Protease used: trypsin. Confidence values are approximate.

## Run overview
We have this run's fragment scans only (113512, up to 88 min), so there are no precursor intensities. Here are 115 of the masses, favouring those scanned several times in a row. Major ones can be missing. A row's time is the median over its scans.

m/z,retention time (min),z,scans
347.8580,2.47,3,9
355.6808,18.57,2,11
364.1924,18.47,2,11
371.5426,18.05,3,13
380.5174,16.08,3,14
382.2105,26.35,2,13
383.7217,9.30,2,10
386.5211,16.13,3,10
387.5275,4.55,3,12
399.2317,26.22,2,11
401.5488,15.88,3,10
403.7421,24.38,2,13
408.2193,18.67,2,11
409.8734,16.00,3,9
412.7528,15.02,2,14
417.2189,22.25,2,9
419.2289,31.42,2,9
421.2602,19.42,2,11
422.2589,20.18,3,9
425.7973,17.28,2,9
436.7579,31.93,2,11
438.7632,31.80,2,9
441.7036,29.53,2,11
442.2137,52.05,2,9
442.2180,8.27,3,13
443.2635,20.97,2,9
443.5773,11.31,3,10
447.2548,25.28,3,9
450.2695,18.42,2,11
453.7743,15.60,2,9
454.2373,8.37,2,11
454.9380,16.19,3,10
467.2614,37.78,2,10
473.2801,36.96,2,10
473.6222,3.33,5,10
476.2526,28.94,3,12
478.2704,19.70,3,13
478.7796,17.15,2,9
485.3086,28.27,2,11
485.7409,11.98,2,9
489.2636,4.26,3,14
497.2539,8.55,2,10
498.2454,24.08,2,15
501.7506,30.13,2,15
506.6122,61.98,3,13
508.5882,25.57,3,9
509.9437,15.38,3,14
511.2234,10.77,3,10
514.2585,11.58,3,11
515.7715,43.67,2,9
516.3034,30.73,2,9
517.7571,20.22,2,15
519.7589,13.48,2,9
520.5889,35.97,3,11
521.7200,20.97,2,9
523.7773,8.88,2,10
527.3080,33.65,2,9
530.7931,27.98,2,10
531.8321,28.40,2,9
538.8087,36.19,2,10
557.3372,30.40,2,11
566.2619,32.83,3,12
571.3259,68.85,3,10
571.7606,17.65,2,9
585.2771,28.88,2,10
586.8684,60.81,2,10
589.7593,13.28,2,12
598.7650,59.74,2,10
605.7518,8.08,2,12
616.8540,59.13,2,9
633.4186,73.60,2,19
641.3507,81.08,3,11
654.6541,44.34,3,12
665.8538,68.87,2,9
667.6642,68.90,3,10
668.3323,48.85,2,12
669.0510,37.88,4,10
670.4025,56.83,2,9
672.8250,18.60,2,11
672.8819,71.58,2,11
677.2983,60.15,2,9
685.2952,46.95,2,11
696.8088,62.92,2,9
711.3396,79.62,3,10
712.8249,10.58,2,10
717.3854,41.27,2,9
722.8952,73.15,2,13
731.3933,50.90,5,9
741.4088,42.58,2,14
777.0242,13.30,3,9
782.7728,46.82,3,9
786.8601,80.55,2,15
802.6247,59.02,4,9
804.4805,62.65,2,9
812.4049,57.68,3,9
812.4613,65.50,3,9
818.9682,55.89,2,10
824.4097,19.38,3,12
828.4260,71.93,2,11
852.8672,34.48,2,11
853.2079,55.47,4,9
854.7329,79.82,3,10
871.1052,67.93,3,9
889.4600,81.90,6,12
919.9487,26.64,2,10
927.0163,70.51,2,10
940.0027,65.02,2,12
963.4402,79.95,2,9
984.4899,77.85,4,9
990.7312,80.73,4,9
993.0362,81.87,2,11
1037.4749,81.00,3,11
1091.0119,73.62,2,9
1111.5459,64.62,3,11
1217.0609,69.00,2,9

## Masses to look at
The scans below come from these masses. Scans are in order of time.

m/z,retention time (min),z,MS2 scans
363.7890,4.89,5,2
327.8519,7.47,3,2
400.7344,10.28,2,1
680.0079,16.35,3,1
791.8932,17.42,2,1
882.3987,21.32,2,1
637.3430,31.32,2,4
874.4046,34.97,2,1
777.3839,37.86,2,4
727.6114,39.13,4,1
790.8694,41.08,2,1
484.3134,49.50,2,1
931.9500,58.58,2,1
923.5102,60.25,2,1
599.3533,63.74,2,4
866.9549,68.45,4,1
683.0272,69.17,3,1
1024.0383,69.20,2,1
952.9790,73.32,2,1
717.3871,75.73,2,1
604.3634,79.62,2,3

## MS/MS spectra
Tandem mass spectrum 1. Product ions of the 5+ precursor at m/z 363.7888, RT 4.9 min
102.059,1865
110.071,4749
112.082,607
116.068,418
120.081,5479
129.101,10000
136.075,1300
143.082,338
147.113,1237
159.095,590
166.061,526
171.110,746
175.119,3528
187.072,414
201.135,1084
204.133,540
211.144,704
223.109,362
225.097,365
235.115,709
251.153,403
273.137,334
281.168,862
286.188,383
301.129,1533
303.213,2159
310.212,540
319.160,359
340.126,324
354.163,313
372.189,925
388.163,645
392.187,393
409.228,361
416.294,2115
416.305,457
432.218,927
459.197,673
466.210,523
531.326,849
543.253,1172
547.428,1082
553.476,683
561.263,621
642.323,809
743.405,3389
Peptide candidates: {"SYHAASQQAKPDDLKR": 0.75, "SYHAASQQAKPDDIKR": 0.15}
Ions assigned for the first candidate: 175.119 -> y1 +R, 303.213 -> y2 +K, 416.294 -> y3 +L, 531.326 -> y4 +D, 743.405 -> y6 +PD, 388.163 -> b3 +SYH, 459.197 -> b4 +A, 286.188 -> y2-NH3, 223.109 -> a2, 110.071 -> imm(H), 136.075 -> imm(Y)

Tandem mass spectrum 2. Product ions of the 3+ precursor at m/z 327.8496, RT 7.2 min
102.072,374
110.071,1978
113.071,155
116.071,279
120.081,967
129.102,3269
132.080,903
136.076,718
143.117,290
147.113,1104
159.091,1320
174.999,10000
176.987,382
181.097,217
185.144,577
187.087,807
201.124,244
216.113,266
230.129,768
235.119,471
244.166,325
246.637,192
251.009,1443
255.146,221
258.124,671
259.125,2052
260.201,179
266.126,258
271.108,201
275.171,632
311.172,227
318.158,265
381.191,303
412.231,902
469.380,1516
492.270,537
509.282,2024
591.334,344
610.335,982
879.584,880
Peptide candidates: {"LAWTPHGAK via the M+1 peak": 0.99}
Ions assigned: 147.113 -> y1 +K, 275.171 -> y3 +GA, 412.231 -> y4 +H, 509.282 -> y5 +P, 255.146 -> y5^2, 610.335 -> y6 +T, 129.102 -> y1-H2O, 201.124 -> y2-NH3, 266.126 -> internal HGA, 110.071 -> imm(H), 159.091 -> imm(W)

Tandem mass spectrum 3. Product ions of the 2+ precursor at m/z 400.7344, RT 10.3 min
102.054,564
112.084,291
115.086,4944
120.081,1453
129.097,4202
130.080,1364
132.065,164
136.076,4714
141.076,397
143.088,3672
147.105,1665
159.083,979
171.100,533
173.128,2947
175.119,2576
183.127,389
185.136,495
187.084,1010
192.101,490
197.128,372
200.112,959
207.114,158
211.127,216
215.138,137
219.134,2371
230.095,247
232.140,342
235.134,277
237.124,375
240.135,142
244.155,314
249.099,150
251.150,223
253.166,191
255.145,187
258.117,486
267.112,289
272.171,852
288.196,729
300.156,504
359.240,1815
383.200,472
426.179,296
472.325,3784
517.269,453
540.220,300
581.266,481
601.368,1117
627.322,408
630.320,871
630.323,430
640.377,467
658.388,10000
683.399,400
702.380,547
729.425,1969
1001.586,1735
Peptide candidates: {"AAGELALR": 0.99}
Ions assigned: 175.119 -> y1 +R, 359.240 -> y3 +AL, 472.325 -> y4 +L, 601.368 -> y5 +E, 658.388 -> y6 +G, 729.425 -> y7 +A, 640.377 -> y6-H2O, 115.086 -> a2, 300.156 -> internal GEL, 102.054 -> imm(E)

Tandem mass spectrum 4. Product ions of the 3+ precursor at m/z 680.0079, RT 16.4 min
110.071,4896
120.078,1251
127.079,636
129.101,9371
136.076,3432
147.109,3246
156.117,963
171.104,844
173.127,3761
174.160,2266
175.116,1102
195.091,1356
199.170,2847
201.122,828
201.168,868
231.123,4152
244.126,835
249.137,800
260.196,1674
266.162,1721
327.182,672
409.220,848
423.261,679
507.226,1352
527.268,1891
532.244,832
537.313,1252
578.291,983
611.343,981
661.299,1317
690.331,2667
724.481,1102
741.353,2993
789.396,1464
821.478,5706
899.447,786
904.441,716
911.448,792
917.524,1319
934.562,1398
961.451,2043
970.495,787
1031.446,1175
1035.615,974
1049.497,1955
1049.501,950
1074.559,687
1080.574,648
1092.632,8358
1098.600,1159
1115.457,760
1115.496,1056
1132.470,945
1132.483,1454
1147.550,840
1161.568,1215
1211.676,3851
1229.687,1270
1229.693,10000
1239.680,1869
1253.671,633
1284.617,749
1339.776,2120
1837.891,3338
Peptide candidates: {"SLPQGSHAVSIGDVYGGTHR": 0.90}
Ions assigned: 175.116 -> y1 +R, 527.268 -> y5, 690.331 -> y6 +Y, 789.396 -> y7 +V, 904.441 -> y8 +D, 961.451 -> y9 +G, 1161.568 -> y11 +SI, 1837.891 -> y18, 201.122 -> b2 +SL, 173.127 -> a2, 110.071 -> imm(H), 136.076 -> imm(Y)

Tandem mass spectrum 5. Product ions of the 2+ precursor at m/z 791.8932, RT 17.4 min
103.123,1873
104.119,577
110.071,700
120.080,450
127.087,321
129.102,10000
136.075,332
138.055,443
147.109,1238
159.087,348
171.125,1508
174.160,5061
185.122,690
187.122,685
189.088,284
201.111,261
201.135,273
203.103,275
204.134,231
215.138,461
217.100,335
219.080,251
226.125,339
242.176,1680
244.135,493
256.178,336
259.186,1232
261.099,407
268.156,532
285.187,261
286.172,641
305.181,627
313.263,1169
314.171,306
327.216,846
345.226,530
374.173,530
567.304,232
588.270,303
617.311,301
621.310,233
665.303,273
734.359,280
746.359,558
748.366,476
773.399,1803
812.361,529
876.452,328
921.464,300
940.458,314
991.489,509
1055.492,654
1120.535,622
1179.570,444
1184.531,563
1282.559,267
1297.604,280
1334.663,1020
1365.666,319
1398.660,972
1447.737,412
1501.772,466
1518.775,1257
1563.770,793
Peptide candidates: {"AITLEDKFENM(ox)GAK": 0.90}
Ions assigned: 665.303 -> y6, 812.361 -> y7 +F, 940.458 -> y8 +K, 1055.492 -> y9 +D, 1184.531 -> y10 +E, 1297.604 -> y11 +L, 1398.660 -> y12 +T, 286.172 -> b3 +AIT, 129.102 -> y1-H2O, 748.366 -> y7-CH4SO, 991.489 -> y9-CH4SO, 1120.535 -> y10-CH4SO, 1334.663 -> y12-CH4SO, 1447.737 -> y13-CH4SO, 120.080 -> imm(F)

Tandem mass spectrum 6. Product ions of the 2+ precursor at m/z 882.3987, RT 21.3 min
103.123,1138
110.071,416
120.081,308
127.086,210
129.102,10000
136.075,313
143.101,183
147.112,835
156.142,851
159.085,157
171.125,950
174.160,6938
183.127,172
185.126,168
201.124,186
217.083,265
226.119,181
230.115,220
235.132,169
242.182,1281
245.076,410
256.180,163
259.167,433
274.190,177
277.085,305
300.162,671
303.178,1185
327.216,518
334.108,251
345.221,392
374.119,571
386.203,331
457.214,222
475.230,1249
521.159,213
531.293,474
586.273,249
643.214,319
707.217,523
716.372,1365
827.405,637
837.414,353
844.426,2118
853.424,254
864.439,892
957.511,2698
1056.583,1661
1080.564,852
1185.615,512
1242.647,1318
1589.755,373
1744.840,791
Peptide candidates: {"DEEM(ox)GEVIQLQGDQR via the M+1 peak": 0.99}
Ions assigned: 303.178 -> y2 +QR, 475.230 -> y4 +GD, 716.372 -> y6 +LQ, 844.426 -> y7 +Q, 957.511 -> y8 +I, 1056.583 -> y9 +V, 1185.615 -> y10 +E, 1242.647 -> y11 +G, 245.076 -> b2 +DE, 374.119 -> b3 +E, 521.159 -> b4 +M(ox), 707.217 -> b6 +GE, 457.214 -> y4-H2O, 827.405 -> y7-NH3, 217.083 -> a2, 334.108 -> internal EM(ox)G

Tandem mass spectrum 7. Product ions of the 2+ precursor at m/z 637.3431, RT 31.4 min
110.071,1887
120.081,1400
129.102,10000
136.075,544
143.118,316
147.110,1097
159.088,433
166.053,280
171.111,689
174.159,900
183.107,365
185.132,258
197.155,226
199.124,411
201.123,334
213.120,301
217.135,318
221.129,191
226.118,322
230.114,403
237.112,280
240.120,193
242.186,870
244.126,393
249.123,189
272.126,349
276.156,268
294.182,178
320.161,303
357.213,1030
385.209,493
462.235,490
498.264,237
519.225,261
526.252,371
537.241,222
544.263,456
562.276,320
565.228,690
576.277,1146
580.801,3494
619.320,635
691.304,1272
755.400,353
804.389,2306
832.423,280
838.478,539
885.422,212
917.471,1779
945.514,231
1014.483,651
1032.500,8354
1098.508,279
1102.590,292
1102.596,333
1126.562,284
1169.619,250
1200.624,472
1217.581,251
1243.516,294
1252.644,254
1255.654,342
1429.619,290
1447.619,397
Peptide candidates: {"IKDILDNWEK": 0.99}
Ions assigned: 276.156 -> y2 +EK, 462.235 -> y3 +W, 576.277 -> y4 +N, 691.304 -> y5 +D, 804.389 -> y6 +L, 917.471 -> y7 +I, 1032.500 -> y8 +D, 580.801 -> y9^2 +K, 242.186 -> b2 +IK, 357.213 -> b3 +D, 129.102 -> y1-H2O, 1014.483 -> y8-H2O

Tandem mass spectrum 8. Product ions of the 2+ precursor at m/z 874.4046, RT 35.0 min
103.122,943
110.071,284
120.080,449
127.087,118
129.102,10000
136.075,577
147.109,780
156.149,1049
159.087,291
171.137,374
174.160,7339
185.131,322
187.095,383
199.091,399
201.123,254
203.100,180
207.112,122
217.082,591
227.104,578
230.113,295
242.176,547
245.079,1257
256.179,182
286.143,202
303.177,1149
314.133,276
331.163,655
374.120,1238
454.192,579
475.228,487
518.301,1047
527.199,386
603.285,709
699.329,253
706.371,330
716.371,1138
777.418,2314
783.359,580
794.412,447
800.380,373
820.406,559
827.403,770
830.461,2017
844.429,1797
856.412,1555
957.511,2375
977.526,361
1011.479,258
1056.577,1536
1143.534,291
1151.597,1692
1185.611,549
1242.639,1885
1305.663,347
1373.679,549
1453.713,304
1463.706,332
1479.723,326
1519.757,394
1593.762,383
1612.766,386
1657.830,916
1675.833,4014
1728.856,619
Peptide candidates: {"DEEMGEVIQLQGDQR via the M+1 peak": 0.99}
Ions assigned: 303.177 -> y2 +QR, 475.228 -> y4 +GD, 603.285 -> y5 +Q, 716.371 -> y6 +L, 844.429 -> y7 +Q, 957.511 -> y8 +I, 1056.577 -> y9 +V, 1185.611 -> y10 +E, 1242.639 -> y11 +G, 1373.679 -> y12 +M, 245.079 -> b2 +DE, 374.120 -> b3 +E, 699.329 -> y6-NH3, 827.403 -> y7-NH3, 217.082 -> a2

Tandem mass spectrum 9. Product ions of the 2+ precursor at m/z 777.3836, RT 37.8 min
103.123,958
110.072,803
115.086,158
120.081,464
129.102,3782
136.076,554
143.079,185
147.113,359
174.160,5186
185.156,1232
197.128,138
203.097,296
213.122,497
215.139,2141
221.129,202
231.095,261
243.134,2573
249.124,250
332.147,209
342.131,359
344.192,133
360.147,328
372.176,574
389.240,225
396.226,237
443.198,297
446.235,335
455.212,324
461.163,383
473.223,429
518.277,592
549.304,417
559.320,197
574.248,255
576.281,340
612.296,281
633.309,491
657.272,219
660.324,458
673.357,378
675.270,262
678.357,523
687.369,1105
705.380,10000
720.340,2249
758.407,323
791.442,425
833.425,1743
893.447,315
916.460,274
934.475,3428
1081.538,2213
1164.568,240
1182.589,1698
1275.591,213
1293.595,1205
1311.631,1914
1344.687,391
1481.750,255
Peptide candidates: {"IEETFTLSDEEIK": 0.99}
Ions assigned: 147.113 -> y1 +K, 389.240 -> y3 +EI, 518.277 -> y4 +E, 633.309 -> y5 +D, 720.340 -> y6 +S, 833.425 -> y7 +L, 934.475 -> y8 +T, 1081.538 -> y9 +F, 1182.589 -> y10 +T, 1311.631 -> y11 +E, 243.134 -> b2 +IE, 372.176 -> b3 +E, 473.223 -> b4 +T, 129.102 -> y1-H2O, 916.460 -> y8-H2O, 1164.568 -> y10-H2O, 455.212 -> b4-H2O, 215.139 -> a2, 221.129 -> internal TF-CO, 249.124 -> internal TF, 120.081 -> imm(F)

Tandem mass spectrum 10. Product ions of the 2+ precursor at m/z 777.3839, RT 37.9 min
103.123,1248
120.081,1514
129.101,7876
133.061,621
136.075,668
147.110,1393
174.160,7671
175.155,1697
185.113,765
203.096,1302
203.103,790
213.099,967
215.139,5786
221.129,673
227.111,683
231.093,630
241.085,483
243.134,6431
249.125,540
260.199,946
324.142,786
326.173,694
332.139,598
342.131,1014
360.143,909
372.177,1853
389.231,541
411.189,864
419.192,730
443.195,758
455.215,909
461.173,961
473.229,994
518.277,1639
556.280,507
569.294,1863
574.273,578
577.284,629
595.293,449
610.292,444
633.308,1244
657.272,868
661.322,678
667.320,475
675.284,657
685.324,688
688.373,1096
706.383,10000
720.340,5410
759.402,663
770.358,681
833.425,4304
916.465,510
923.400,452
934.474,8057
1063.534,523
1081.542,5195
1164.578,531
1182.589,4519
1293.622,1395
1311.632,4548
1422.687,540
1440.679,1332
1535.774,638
Same precursor as scan 9 and at about the same time. The peaks in common include scan 9's y4, y5, y6, y7, y8, y9, y10 and y11.
Peptide candidates: {"IEETFTLSDEEIK": 0.99}
Ions assigned: 260.199 -> y2 +IK, 518.277 -> y4 +EE, 633.308 -> y5 +D, 720.340 -> y6 +S, 833.425 -> y7 +L, 934.474 -> y8 +T, 1081.542 -> y9 +F, 1182.589 -> y10 +T, 1311.632 -> y11 +E, 1440.679 -> y12 +E, 243.134 -> b2 +IE, 372.177 -> b3 +E, 473.229 -> b4 +T, 129.101 -> y1-H2O, 916.465 -> y8-H2O, 1063.534 -> y9-H2O, 1164.578 -> y10-H2O, 1293.622 -> y11-H2O, 455.215 -> b4-H2O, 215.139 -> a2, 221.129 -> internal TF-CO, 249.125 -> internal TF, 342.131 -> internal EET-H2O, 360.143 -> internal EET, 120.081 -> imm(F)

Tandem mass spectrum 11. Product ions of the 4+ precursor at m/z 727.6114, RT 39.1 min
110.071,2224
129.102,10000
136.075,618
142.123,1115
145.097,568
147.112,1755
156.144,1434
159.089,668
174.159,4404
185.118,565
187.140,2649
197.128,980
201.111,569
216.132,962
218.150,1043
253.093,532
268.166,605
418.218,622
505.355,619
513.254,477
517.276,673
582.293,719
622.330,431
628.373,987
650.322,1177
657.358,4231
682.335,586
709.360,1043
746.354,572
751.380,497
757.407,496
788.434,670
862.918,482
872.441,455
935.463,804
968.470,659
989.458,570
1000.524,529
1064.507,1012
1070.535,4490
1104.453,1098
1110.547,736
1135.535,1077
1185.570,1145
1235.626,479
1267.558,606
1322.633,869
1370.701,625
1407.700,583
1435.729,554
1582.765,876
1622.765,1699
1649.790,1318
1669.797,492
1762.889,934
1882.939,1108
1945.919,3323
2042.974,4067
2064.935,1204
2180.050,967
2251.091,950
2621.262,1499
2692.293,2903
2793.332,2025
Peptide candidates: {"ITAADALAHPYLSPYHDPTDEPIAEAK via the M+1 peak": 0.99}
Ions assigned: 147.112 -> y1 +K, 218.150 -> y2 +A, 628.373 -> y6, 757.407 -> y7 +E, 872.441 -> y8 +D, 1070.535 -> y10 +PT, 1185.570 -> y11 +D, 1322.633 -> y12 +H, 1582.765 -> y14 +PY, 1669.797 -> y15 +S, 1945.919 -> y17 +YL, 2042.974 -> y18 +P, 2180.050 -> y19 +H, 2251.091 -> y20 +A, 2621.262 -> y24, 2692.293 -> y25 +A, 2793.332 -> y26 +T, 129.102 -> y1-H2O, 197.128 -> b2-H2O, 268.166 -> b3-H2O, 110.071 -> imm(H), 136.075 -> imm(Y)

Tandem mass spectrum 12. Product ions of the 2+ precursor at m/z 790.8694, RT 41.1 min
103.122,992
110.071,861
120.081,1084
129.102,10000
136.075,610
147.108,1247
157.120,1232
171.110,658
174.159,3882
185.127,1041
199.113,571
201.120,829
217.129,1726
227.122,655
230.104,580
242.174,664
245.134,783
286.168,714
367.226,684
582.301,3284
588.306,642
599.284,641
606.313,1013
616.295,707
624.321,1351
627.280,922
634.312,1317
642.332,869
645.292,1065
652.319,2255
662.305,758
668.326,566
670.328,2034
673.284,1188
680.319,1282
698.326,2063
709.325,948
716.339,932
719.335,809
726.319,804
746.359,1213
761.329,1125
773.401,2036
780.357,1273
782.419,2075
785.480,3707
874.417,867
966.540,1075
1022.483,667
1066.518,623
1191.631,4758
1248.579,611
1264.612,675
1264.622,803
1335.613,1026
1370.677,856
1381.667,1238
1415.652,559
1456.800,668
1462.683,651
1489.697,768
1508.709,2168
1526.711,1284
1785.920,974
Peptide candidates: {"MISPEEIAGMSESAK via the M+1 peak": 0.80}
Ions assigned: 709.325 -> y7, 780.357 -> y8 +A, 1022.483 -> y10 +EI, 1248.579 -> y12 +PE, 1335.613 -> y13 +S, 245.134 -> b2 +MI, 129.102 -> y1-H2O, 716.339 -> y14-NH3^2, 227.122 -> b2-H2O

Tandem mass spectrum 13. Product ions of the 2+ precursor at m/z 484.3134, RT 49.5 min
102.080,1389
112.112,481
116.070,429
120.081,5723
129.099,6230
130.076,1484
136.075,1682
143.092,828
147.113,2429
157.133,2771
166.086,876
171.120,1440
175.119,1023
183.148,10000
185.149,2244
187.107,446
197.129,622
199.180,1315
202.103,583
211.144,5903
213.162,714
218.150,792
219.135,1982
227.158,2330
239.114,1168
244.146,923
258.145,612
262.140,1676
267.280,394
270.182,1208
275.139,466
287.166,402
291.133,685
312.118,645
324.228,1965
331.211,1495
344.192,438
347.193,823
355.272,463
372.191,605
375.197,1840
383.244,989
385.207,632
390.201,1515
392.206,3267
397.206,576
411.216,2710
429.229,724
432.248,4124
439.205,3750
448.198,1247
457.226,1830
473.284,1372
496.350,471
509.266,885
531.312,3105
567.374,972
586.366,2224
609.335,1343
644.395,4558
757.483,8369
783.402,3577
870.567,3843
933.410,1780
Peptide candidates: {"PLLLVGLDK": 0.99}
Ions assigned: 147.113 -> y1 +K, 262.140 -> y2 +D, 432.248 -> y4 +GL, 531.312 -> y5 +V, 644.395 -> y6 +L, 757.483 -> y7 +L, 870.567 -> y8 +L, 211.144 -> b2 +PL, 324.228 -> b3 +L, 183.148 -> a2, 270.182 -> internal LVG, 385.207 -> internal VGLD

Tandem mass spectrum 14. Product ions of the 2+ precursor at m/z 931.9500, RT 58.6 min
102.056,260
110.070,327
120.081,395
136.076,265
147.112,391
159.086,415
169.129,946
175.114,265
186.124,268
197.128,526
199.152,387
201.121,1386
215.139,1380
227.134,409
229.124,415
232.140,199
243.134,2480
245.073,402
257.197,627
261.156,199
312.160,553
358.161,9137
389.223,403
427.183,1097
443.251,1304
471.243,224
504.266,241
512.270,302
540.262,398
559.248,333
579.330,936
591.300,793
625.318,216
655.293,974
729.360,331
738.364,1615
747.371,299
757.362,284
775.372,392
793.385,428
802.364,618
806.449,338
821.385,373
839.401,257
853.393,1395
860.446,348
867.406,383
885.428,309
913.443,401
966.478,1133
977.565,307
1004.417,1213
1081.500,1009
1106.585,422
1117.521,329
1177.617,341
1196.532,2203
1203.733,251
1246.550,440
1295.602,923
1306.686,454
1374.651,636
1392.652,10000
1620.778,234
Peptide candidates: {"IEDIPVDDIDFSDLEK": 0.99}
Ions assigned: 147.112 -> y1 +K, 504.266 -> y4 +DLE, 591.300 -> y5 +S, 738.364 -> y6 +F, 853.393 -> y7 +D, 966.478 -> y8 +I, 1081.500 -> y9 +D, 1196.532 -> y10 +D, 1295.602 -> y11 +V, 1392.652 -> y12 +P, 1620.778 -> y14 +DI, 243.134 -> b2 +IE, 358.161 -> b3 +D, 471.243 -> b4 +I, 1374.651 -> y12-H2O, 215.139 -> a2, 443.251 -> a4, 197.128 -> internal PV, 427.183 -> internal PVDD, 655.293 -> internal PVDDID, 102.056 -> imm(E), 120.081 -> imm(F)

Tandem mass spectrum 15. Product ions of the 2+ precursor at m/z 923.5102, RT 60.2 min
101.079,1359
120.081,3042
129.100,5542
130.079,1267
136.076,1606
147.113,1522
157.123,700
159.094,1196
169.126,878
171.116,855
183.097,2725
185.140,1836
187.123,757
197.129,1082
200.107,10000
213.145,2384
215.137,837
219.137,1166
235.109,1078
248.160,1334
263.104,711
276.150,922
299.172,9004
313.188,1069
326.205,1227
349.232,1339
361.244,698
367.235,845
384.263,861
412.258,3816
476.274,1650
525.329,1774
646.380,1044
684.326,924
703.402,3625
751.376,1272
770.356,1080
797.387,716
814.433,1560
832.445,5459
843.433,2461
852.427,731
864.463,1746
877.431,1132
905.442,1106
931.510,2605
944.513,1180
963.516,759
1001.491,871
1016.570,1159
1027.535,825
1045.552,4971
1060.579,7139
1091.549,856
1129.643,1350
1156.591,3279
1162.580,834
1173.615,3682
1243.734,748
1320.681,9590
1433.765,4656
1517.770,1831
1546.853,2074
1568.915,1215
Peptide candidates: {"AQVLLFQNVEGGIDLTK via the M+1 peak": 0.99}
Ions assigned: 147.113 -> y1 +K, 248.160 -> y2 +T, 361.244 -> y3 +L, 476.274 -> y4 +D, 646.380 -> y6 +GI, 703.402 -> y7 +G, 832.445 -> y8 +E, 931.510 -> y9 +V, 1045.552 -> y10 +N, 1173.615 -> y11 +Q, 1320.681 -> y12 +F, 1433.765 -> y13 +L, 1546.853 -> y14 +L, 200.107 -> b2 +AQ, 299.172 -> b3 +V, 412.258 -> b4 +L, 814.433 -> y8-H2O, 1027.535 -> y10-H2O, 1156.591 -> y11-NH3, 384.263 -> a4, 120.081 -> imm(F)

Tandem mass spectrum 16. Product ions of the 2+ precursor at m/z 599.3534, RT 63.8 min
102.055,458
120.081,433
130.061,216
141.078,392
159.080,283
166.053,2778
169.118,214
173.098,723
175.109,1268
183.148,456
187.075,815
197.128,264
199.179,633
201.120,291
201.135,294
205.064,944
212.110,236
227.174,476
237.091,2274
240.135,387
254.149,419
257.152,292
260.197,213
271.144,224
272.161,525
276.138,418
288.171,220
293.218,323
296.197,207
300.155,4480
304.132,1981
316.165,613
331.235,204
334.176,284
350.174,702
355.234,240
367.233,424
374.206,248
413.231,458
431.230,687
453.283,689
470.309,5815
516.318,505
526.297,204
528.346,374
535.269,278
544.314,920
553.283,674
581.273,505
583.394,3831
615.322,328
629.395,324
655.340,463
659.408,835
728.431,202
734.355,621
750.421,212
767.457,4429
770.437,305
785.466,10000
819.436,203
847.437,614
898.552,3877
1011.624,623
Peptide candidates: {"ADLLW(ox)IPVVR": 0.90}
Ions assigned: 470.309 -> y4, 583.394 -> y5 +I, 785.466 -> y6 +W(ox), 898.552 -> y7 +L, 300.155 -> b3 +ADL, 453.283 -> y4-NH3, 272.161 -> a3, 197.128 -> internal PV, 199.179 -> internal LL-CO, 227.174 -> internal LL, 288.171 -> internal LW(ox)-CO, 296.197 -> internal PVV, 316.165 -> internal LW(ox)

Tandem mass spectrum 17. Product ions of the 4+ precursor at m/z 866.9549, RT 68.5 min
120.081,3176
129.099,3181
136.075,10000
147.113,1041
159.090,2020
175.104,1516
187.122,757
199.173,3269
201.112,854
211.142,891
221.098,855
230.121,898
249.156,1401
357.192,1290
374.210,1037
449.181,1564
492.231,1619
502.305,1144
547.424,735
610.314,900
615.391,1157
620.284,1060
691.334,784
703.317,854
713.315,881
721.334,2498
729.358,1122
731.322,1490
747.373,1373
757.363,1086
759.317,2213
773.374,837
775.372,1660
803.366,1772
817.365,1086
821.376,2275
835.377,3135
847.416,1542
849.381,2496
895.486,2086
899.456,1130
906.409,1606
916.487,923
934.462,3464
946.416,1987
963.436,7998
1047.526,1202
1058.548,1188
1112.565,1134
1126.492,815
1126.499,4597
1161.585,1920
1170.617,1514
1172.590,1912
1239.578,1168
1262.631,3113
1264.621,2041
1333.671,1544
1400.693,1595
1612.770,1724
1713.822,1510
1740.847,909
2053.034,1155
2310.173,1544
Peptide candidates: {"LLSGTLTTFGYSGLNVVKPLYLYGANTQSEEK via the M+1 peak": 0.65, "LLSGTLTTFGYSGLN(deam)VVKPLYLYGANTQSEEK": 0.25}
Ions assigned for the first candidate: 147.113 -> y1 +K, 492.231 -> y4 +SEE, 620.284 -> y5 +Q, 721.334 -> y6 +T, 835.377 -> y7 +N, 906.409 -> y8 +A, 963.436 -> y9 +G, 1126.499 -> y10 +Y, 1239.578 -> y11 +L, 1612.770 -> y14 +PLY, 1740.847 -> y15 +K, 2053.034 -> y18 +NVV, 2310.173 -> y21 +SGL, 703.317 -> y6-H2O, 817.365 -> y7-H2O, 946.416 -> y9-NH3, 211.142 -> internal PL, 120.081 -> imm(F), 136.075 -> imm(Y)

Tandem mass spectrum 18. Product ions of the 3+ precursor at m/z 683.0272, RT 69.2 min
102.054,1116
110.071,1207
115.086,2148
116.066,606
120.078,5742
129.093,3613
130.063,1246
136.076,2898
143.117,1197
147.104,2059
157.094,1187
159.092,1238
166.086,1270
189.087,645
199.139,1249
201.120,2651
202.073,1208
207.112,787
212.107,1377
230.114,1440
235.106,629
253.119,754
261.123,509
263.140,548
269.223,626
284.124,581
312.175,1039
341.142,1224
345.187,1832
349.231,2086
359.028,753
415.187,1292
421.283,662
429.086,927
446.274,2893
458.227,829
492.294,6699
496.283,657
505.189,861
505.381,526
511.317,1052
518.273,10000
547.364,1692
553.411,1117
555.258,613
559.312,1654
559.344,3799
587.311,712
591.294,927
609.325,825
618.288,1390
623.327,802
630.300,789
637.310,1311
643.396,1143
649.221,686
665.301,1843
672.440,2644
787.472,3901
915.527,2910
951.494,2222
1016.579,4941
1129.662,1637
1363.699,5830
Peptide candidates: {"NSSTDIQTALTQDLITAVR": 0.90}
Ions assigned: 446.274 -> y4, 672.440 -> y6 +LI, 787.472 -> y7 +D, 915.527 -> y8 +Q, 1016.579 -> y9 +T, 1129.662 -> y10 +L, 505.189 -> b5, 261.123 -> a3

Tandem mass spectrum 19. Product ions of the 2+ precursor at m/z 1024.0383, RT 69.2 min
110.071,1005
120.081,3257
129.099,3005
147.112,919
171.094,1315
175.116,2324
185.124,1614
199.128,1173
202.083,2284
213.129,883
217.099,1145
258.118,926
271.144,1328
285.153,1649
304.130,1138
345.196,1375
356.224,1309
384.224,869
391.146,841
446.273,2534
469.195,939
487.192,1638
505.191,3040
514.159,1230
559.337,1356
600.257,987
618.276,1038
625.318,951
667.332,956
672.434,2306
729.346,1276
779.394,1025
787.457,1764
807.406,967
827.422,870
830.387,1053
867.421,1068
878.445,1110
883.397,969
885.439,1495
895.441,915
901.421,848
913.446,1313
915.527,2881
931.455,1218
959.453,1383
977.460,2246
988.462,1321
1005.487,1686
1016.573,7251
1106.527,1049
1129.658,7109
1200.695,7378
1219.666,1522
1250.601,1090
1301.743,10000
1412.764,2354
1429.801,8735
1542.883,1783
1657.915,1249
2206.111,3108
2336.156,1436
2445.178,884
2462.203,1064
Same neutral mass as scan 18, in a different charge state and at about the same time. Shared peaks include scan 18's b5, y4, y6, y8, y9 and y10.
Peptide candidates: {"NSSTDIQTALTQDLITAVR": 0.99}
Ions assigned: 175.116 -> y1 +R, 446.273 -> y4 +TAV, 672.434 -> y6 +LI, 915.527 -> y8 +QD, 1016.573 -> y9 +T, 1129.658 -> y10 +L, 1200.695 -> y11 +A, 1301.743 -> y12 +T, 1429.801 -> y13 +Q, 1542.883 -> y14 +I, 1657.915 -> y15 +D, 202.083 -> b2 +NS, 505.191 -> b5 +STD, 618.276 -> b6 +I, 1412.764 -> y13-NH3, 600.257 -> b6-H2O, 391.146 -> internal SSTD

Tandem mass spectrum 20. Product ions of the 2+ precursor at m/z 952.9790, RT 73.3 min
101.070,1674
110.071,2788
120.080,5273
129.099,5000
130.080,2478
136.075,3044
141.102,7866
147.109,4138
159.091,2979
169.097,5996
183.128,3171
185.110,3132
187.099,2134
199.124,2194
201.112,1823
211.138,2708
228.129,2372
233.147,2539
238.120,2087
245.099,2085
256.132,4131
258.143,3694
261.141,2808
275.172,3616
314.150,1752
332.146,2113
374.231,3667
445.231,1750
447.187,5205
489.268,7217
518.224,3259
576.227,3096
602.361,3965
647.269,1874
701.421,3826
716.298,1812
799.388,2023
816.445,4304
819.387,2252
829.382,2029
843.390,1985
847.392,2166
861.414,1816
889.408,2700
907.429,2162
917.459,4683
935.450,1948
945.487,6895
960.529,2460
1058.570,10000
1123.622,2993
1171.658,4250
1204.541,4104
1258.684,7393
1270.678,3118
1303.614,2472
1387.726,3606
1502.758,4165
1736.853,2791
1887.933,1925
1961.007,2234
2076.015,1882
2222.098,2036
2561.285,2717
Peptide candidates: {"APSFDESLLEDVIDVQK": 0.99}
Ions assigned: 275.172 -> y2 +QK, 489.268 -> y4 +DV, 602.361 -> y5 +I, 701.421 -> y6 +V, 816.445 -> y7 +D, 945.487 -> y8 +E, 1058.570 -> y9 +L, 1171.658 -> y10 +L, 1258.684 -> y11 +S, 1387.726 -> y12 +E, 1502.758 -> y13 +D, 1736.853 -> y15 +SF, 917.459 -> y16^2 +P, 169.097 -> b2 +AP, 256.132 -> b3 +S, 518.224 -> b5 +FD, 647.269 -> b6 +E, 847.392 -> b8 +SL, 1204.541 -> b11 +LED, 1303.614 -> b12 +V, 258.143 -> y2-NH3, 238.120 -> b3-H2O, 716.298 -> b7-H2O, 829.382 -> b8-H2O, 141.102 -> a2, 819.387 -> a8, 447.187 -> internal PSFD, 576.227 -> internal PSFDE, 101.070 -> imm(Q), 120.080 -> imm(F)

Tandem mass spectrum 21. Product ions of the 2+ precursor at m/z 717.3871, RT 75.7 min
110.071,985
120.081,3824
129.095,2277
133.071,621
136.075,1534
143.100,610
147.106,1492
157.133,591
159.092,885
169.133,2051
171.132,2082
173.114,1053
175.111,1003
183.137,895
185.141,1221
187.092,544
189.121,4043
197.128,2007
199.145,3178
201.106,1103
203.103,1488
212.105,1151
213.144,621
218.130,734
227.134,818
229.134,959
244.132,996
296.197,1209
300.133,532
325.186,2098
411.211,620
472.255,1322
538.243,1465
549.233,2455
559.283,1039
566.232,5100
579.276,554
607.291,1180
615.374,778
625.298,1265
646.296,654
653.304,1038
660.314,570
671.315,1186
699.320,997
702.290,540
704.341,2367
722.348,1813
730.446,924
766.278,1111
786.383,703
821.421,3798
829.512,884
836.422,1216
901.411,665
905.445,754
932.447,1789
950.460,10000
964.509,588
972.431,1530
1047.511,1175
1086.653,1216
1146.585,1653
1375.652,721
Peptide candidates: {"NPLFSYVEPVVVA": 0.98}
Ions assigned: 189.121 -> y2 +VA, 212.105 -> b2 +NP, 325.186 -> b3 +L, 472.255 -> b4 +F, 559.283 -> b5 +S, 722.348 -> b6 +Y, 821.421 -> b7 +V, 950.460 -> b8 +E, 1047.511 -> b9 +P, 1146.585 -> b10 +V, 704.341 -> b6-H2O, 932.447 -> b8-H2O, 296.197 -> internal PVV, 120.081 -> imm(F), 136.075 -> imm(Y)

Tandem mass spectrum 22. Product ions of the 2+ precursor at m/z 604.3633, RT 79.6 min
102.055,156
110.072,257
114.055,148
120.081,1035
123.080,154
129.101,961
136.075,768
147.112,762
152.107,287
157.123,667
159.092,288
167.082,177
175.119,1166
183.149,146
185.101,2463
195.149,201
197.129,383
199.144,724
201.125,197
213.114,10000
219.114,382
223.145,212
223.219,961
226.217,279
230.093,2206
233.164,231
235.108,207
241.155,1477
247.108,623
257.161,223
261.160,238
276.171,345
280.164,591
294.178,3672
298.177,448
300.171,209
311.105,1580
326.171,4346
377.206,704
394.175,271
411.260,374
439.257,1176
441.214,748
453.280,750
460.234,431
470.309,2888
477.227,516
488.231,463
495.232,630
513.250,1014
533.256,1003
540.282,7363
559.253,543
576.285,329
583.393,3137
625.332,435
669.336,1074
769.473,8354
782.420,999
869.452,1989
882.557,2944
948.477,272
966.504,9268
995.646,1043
Peptide candidates: {"(+26)-ADLLWIPVVR": 0.85}
Ions assigned: 175.119 -> y1 +R, 470.309 -> y4 +PVV, 583.393 -> y5 +I, 769.473 -> y6 +W, 882.557 -> y7 +L, 995.646 -> y8 +L, 326.171 -> b3 +(+26)-ADL, 439.257 -> b4 +L, 625.332 -> b5 +W, 257.161 -> y2-NH3, 453.280 -> y4-NH3, 298.177 -> a3, 411.260 -> a4, 159.092 -> imm(W)

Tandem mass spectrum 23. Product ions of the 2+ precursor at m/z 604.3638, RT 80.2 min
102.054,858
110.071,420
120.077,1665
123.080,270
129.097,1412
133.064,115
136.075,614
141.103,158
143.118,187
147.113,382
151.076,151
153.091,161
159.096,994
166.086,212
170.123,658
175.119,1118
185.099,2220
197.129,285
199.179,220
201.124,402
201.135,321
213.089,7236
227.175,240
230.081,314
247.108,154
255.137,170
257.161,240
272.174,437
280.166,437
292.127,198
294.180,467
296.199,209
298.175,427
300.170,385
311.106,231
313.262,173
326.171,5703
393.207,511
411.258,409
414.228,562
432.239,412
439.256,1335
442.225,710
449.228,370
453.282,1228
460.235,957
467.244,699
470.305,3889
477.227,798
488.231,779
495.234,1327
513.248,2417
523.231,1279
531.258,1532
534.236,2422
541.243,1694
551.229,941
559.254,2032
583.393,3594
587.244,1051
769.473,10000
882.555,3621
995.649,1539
The same precursor as scan 22. Shared peaks include scan 22's b3, b4, y1, y4, y5, y6, y7 and y8.
Peptide candidates: {"(+26)-ADLLWIPVVR": 0.90}
Ions assigned: 175.119 -> y1 +R, 470.305 -> y4 +PVV, 583.393 -> y5 +I, 769.473 -> y6 +W, 882.555 -> y7 +L, 995.649 -> y8 +L, 213.089 -> b2 +(+26)-AD, 326.171 -> b3 +L, 439.256 -> b4 +L, 257.161 -> y2-NH3, 453.282 -> y4-NH3, 298.175 -> a3, 411.258 -> a4, 197.129 -> internal PV, 199.179 -> internal LL-CO, 227.175 -> internal LL, 272.174 -> internal LW-CO, 296.199 -> internal PVV, 300.170 -> internal LW

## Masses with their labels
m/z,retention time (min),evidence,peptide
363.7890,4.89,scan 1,SYHAASQQAKPDDLKR (I or L uncertain)
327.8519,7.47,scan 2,LAWTPHGAK via the M+1 peak
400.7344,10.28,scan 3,AAGELALR
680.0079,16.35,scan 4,SLPQGSHAVSIGDVYGGTHR
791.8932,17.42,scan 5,AITLEDKFENM(ox)GAK
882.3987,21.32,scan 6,DEEM(ox)GEVIQLQGDQR via the M+1 peak
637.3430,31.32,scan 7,IKDILDNWEK
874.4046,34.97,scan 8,DEEMGEVIQLQGDQR via the M+1 peak
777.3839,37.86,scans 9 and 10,IEETFTLSDEEIK
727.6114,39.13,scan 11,ITAADALAHPYLSPYHDPTDEPIAEAK via the M+1 peak
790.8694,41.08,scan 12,MISPEEIAGMSESAK via the M+1 peak (uncertain)
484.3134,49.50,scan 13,PLLLVGLDK
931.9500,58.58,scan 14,IEDIPVDDIDFSDLEK
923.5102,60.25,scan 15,AQVLLFQNVEGGIDLTK via the M+1 peak
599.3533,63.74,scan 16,ADLLW(ox)IPVVR
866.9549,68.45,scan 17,LLSGTLTTFGYSGLNVVKPLYLYGANTQSEEK via the M+1 peak (uncertain)
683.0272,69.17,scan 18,NSSTDIQTALTQDLITAVR
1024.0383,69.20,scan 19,NSSTDIQTALTQDLITAVR
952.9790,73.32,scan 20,APSFDESLLEDVIDVQK
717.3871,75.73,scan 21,NPLFSYVEPVVVA
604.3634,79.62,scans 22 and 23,(+26)-ADLLWIPVVR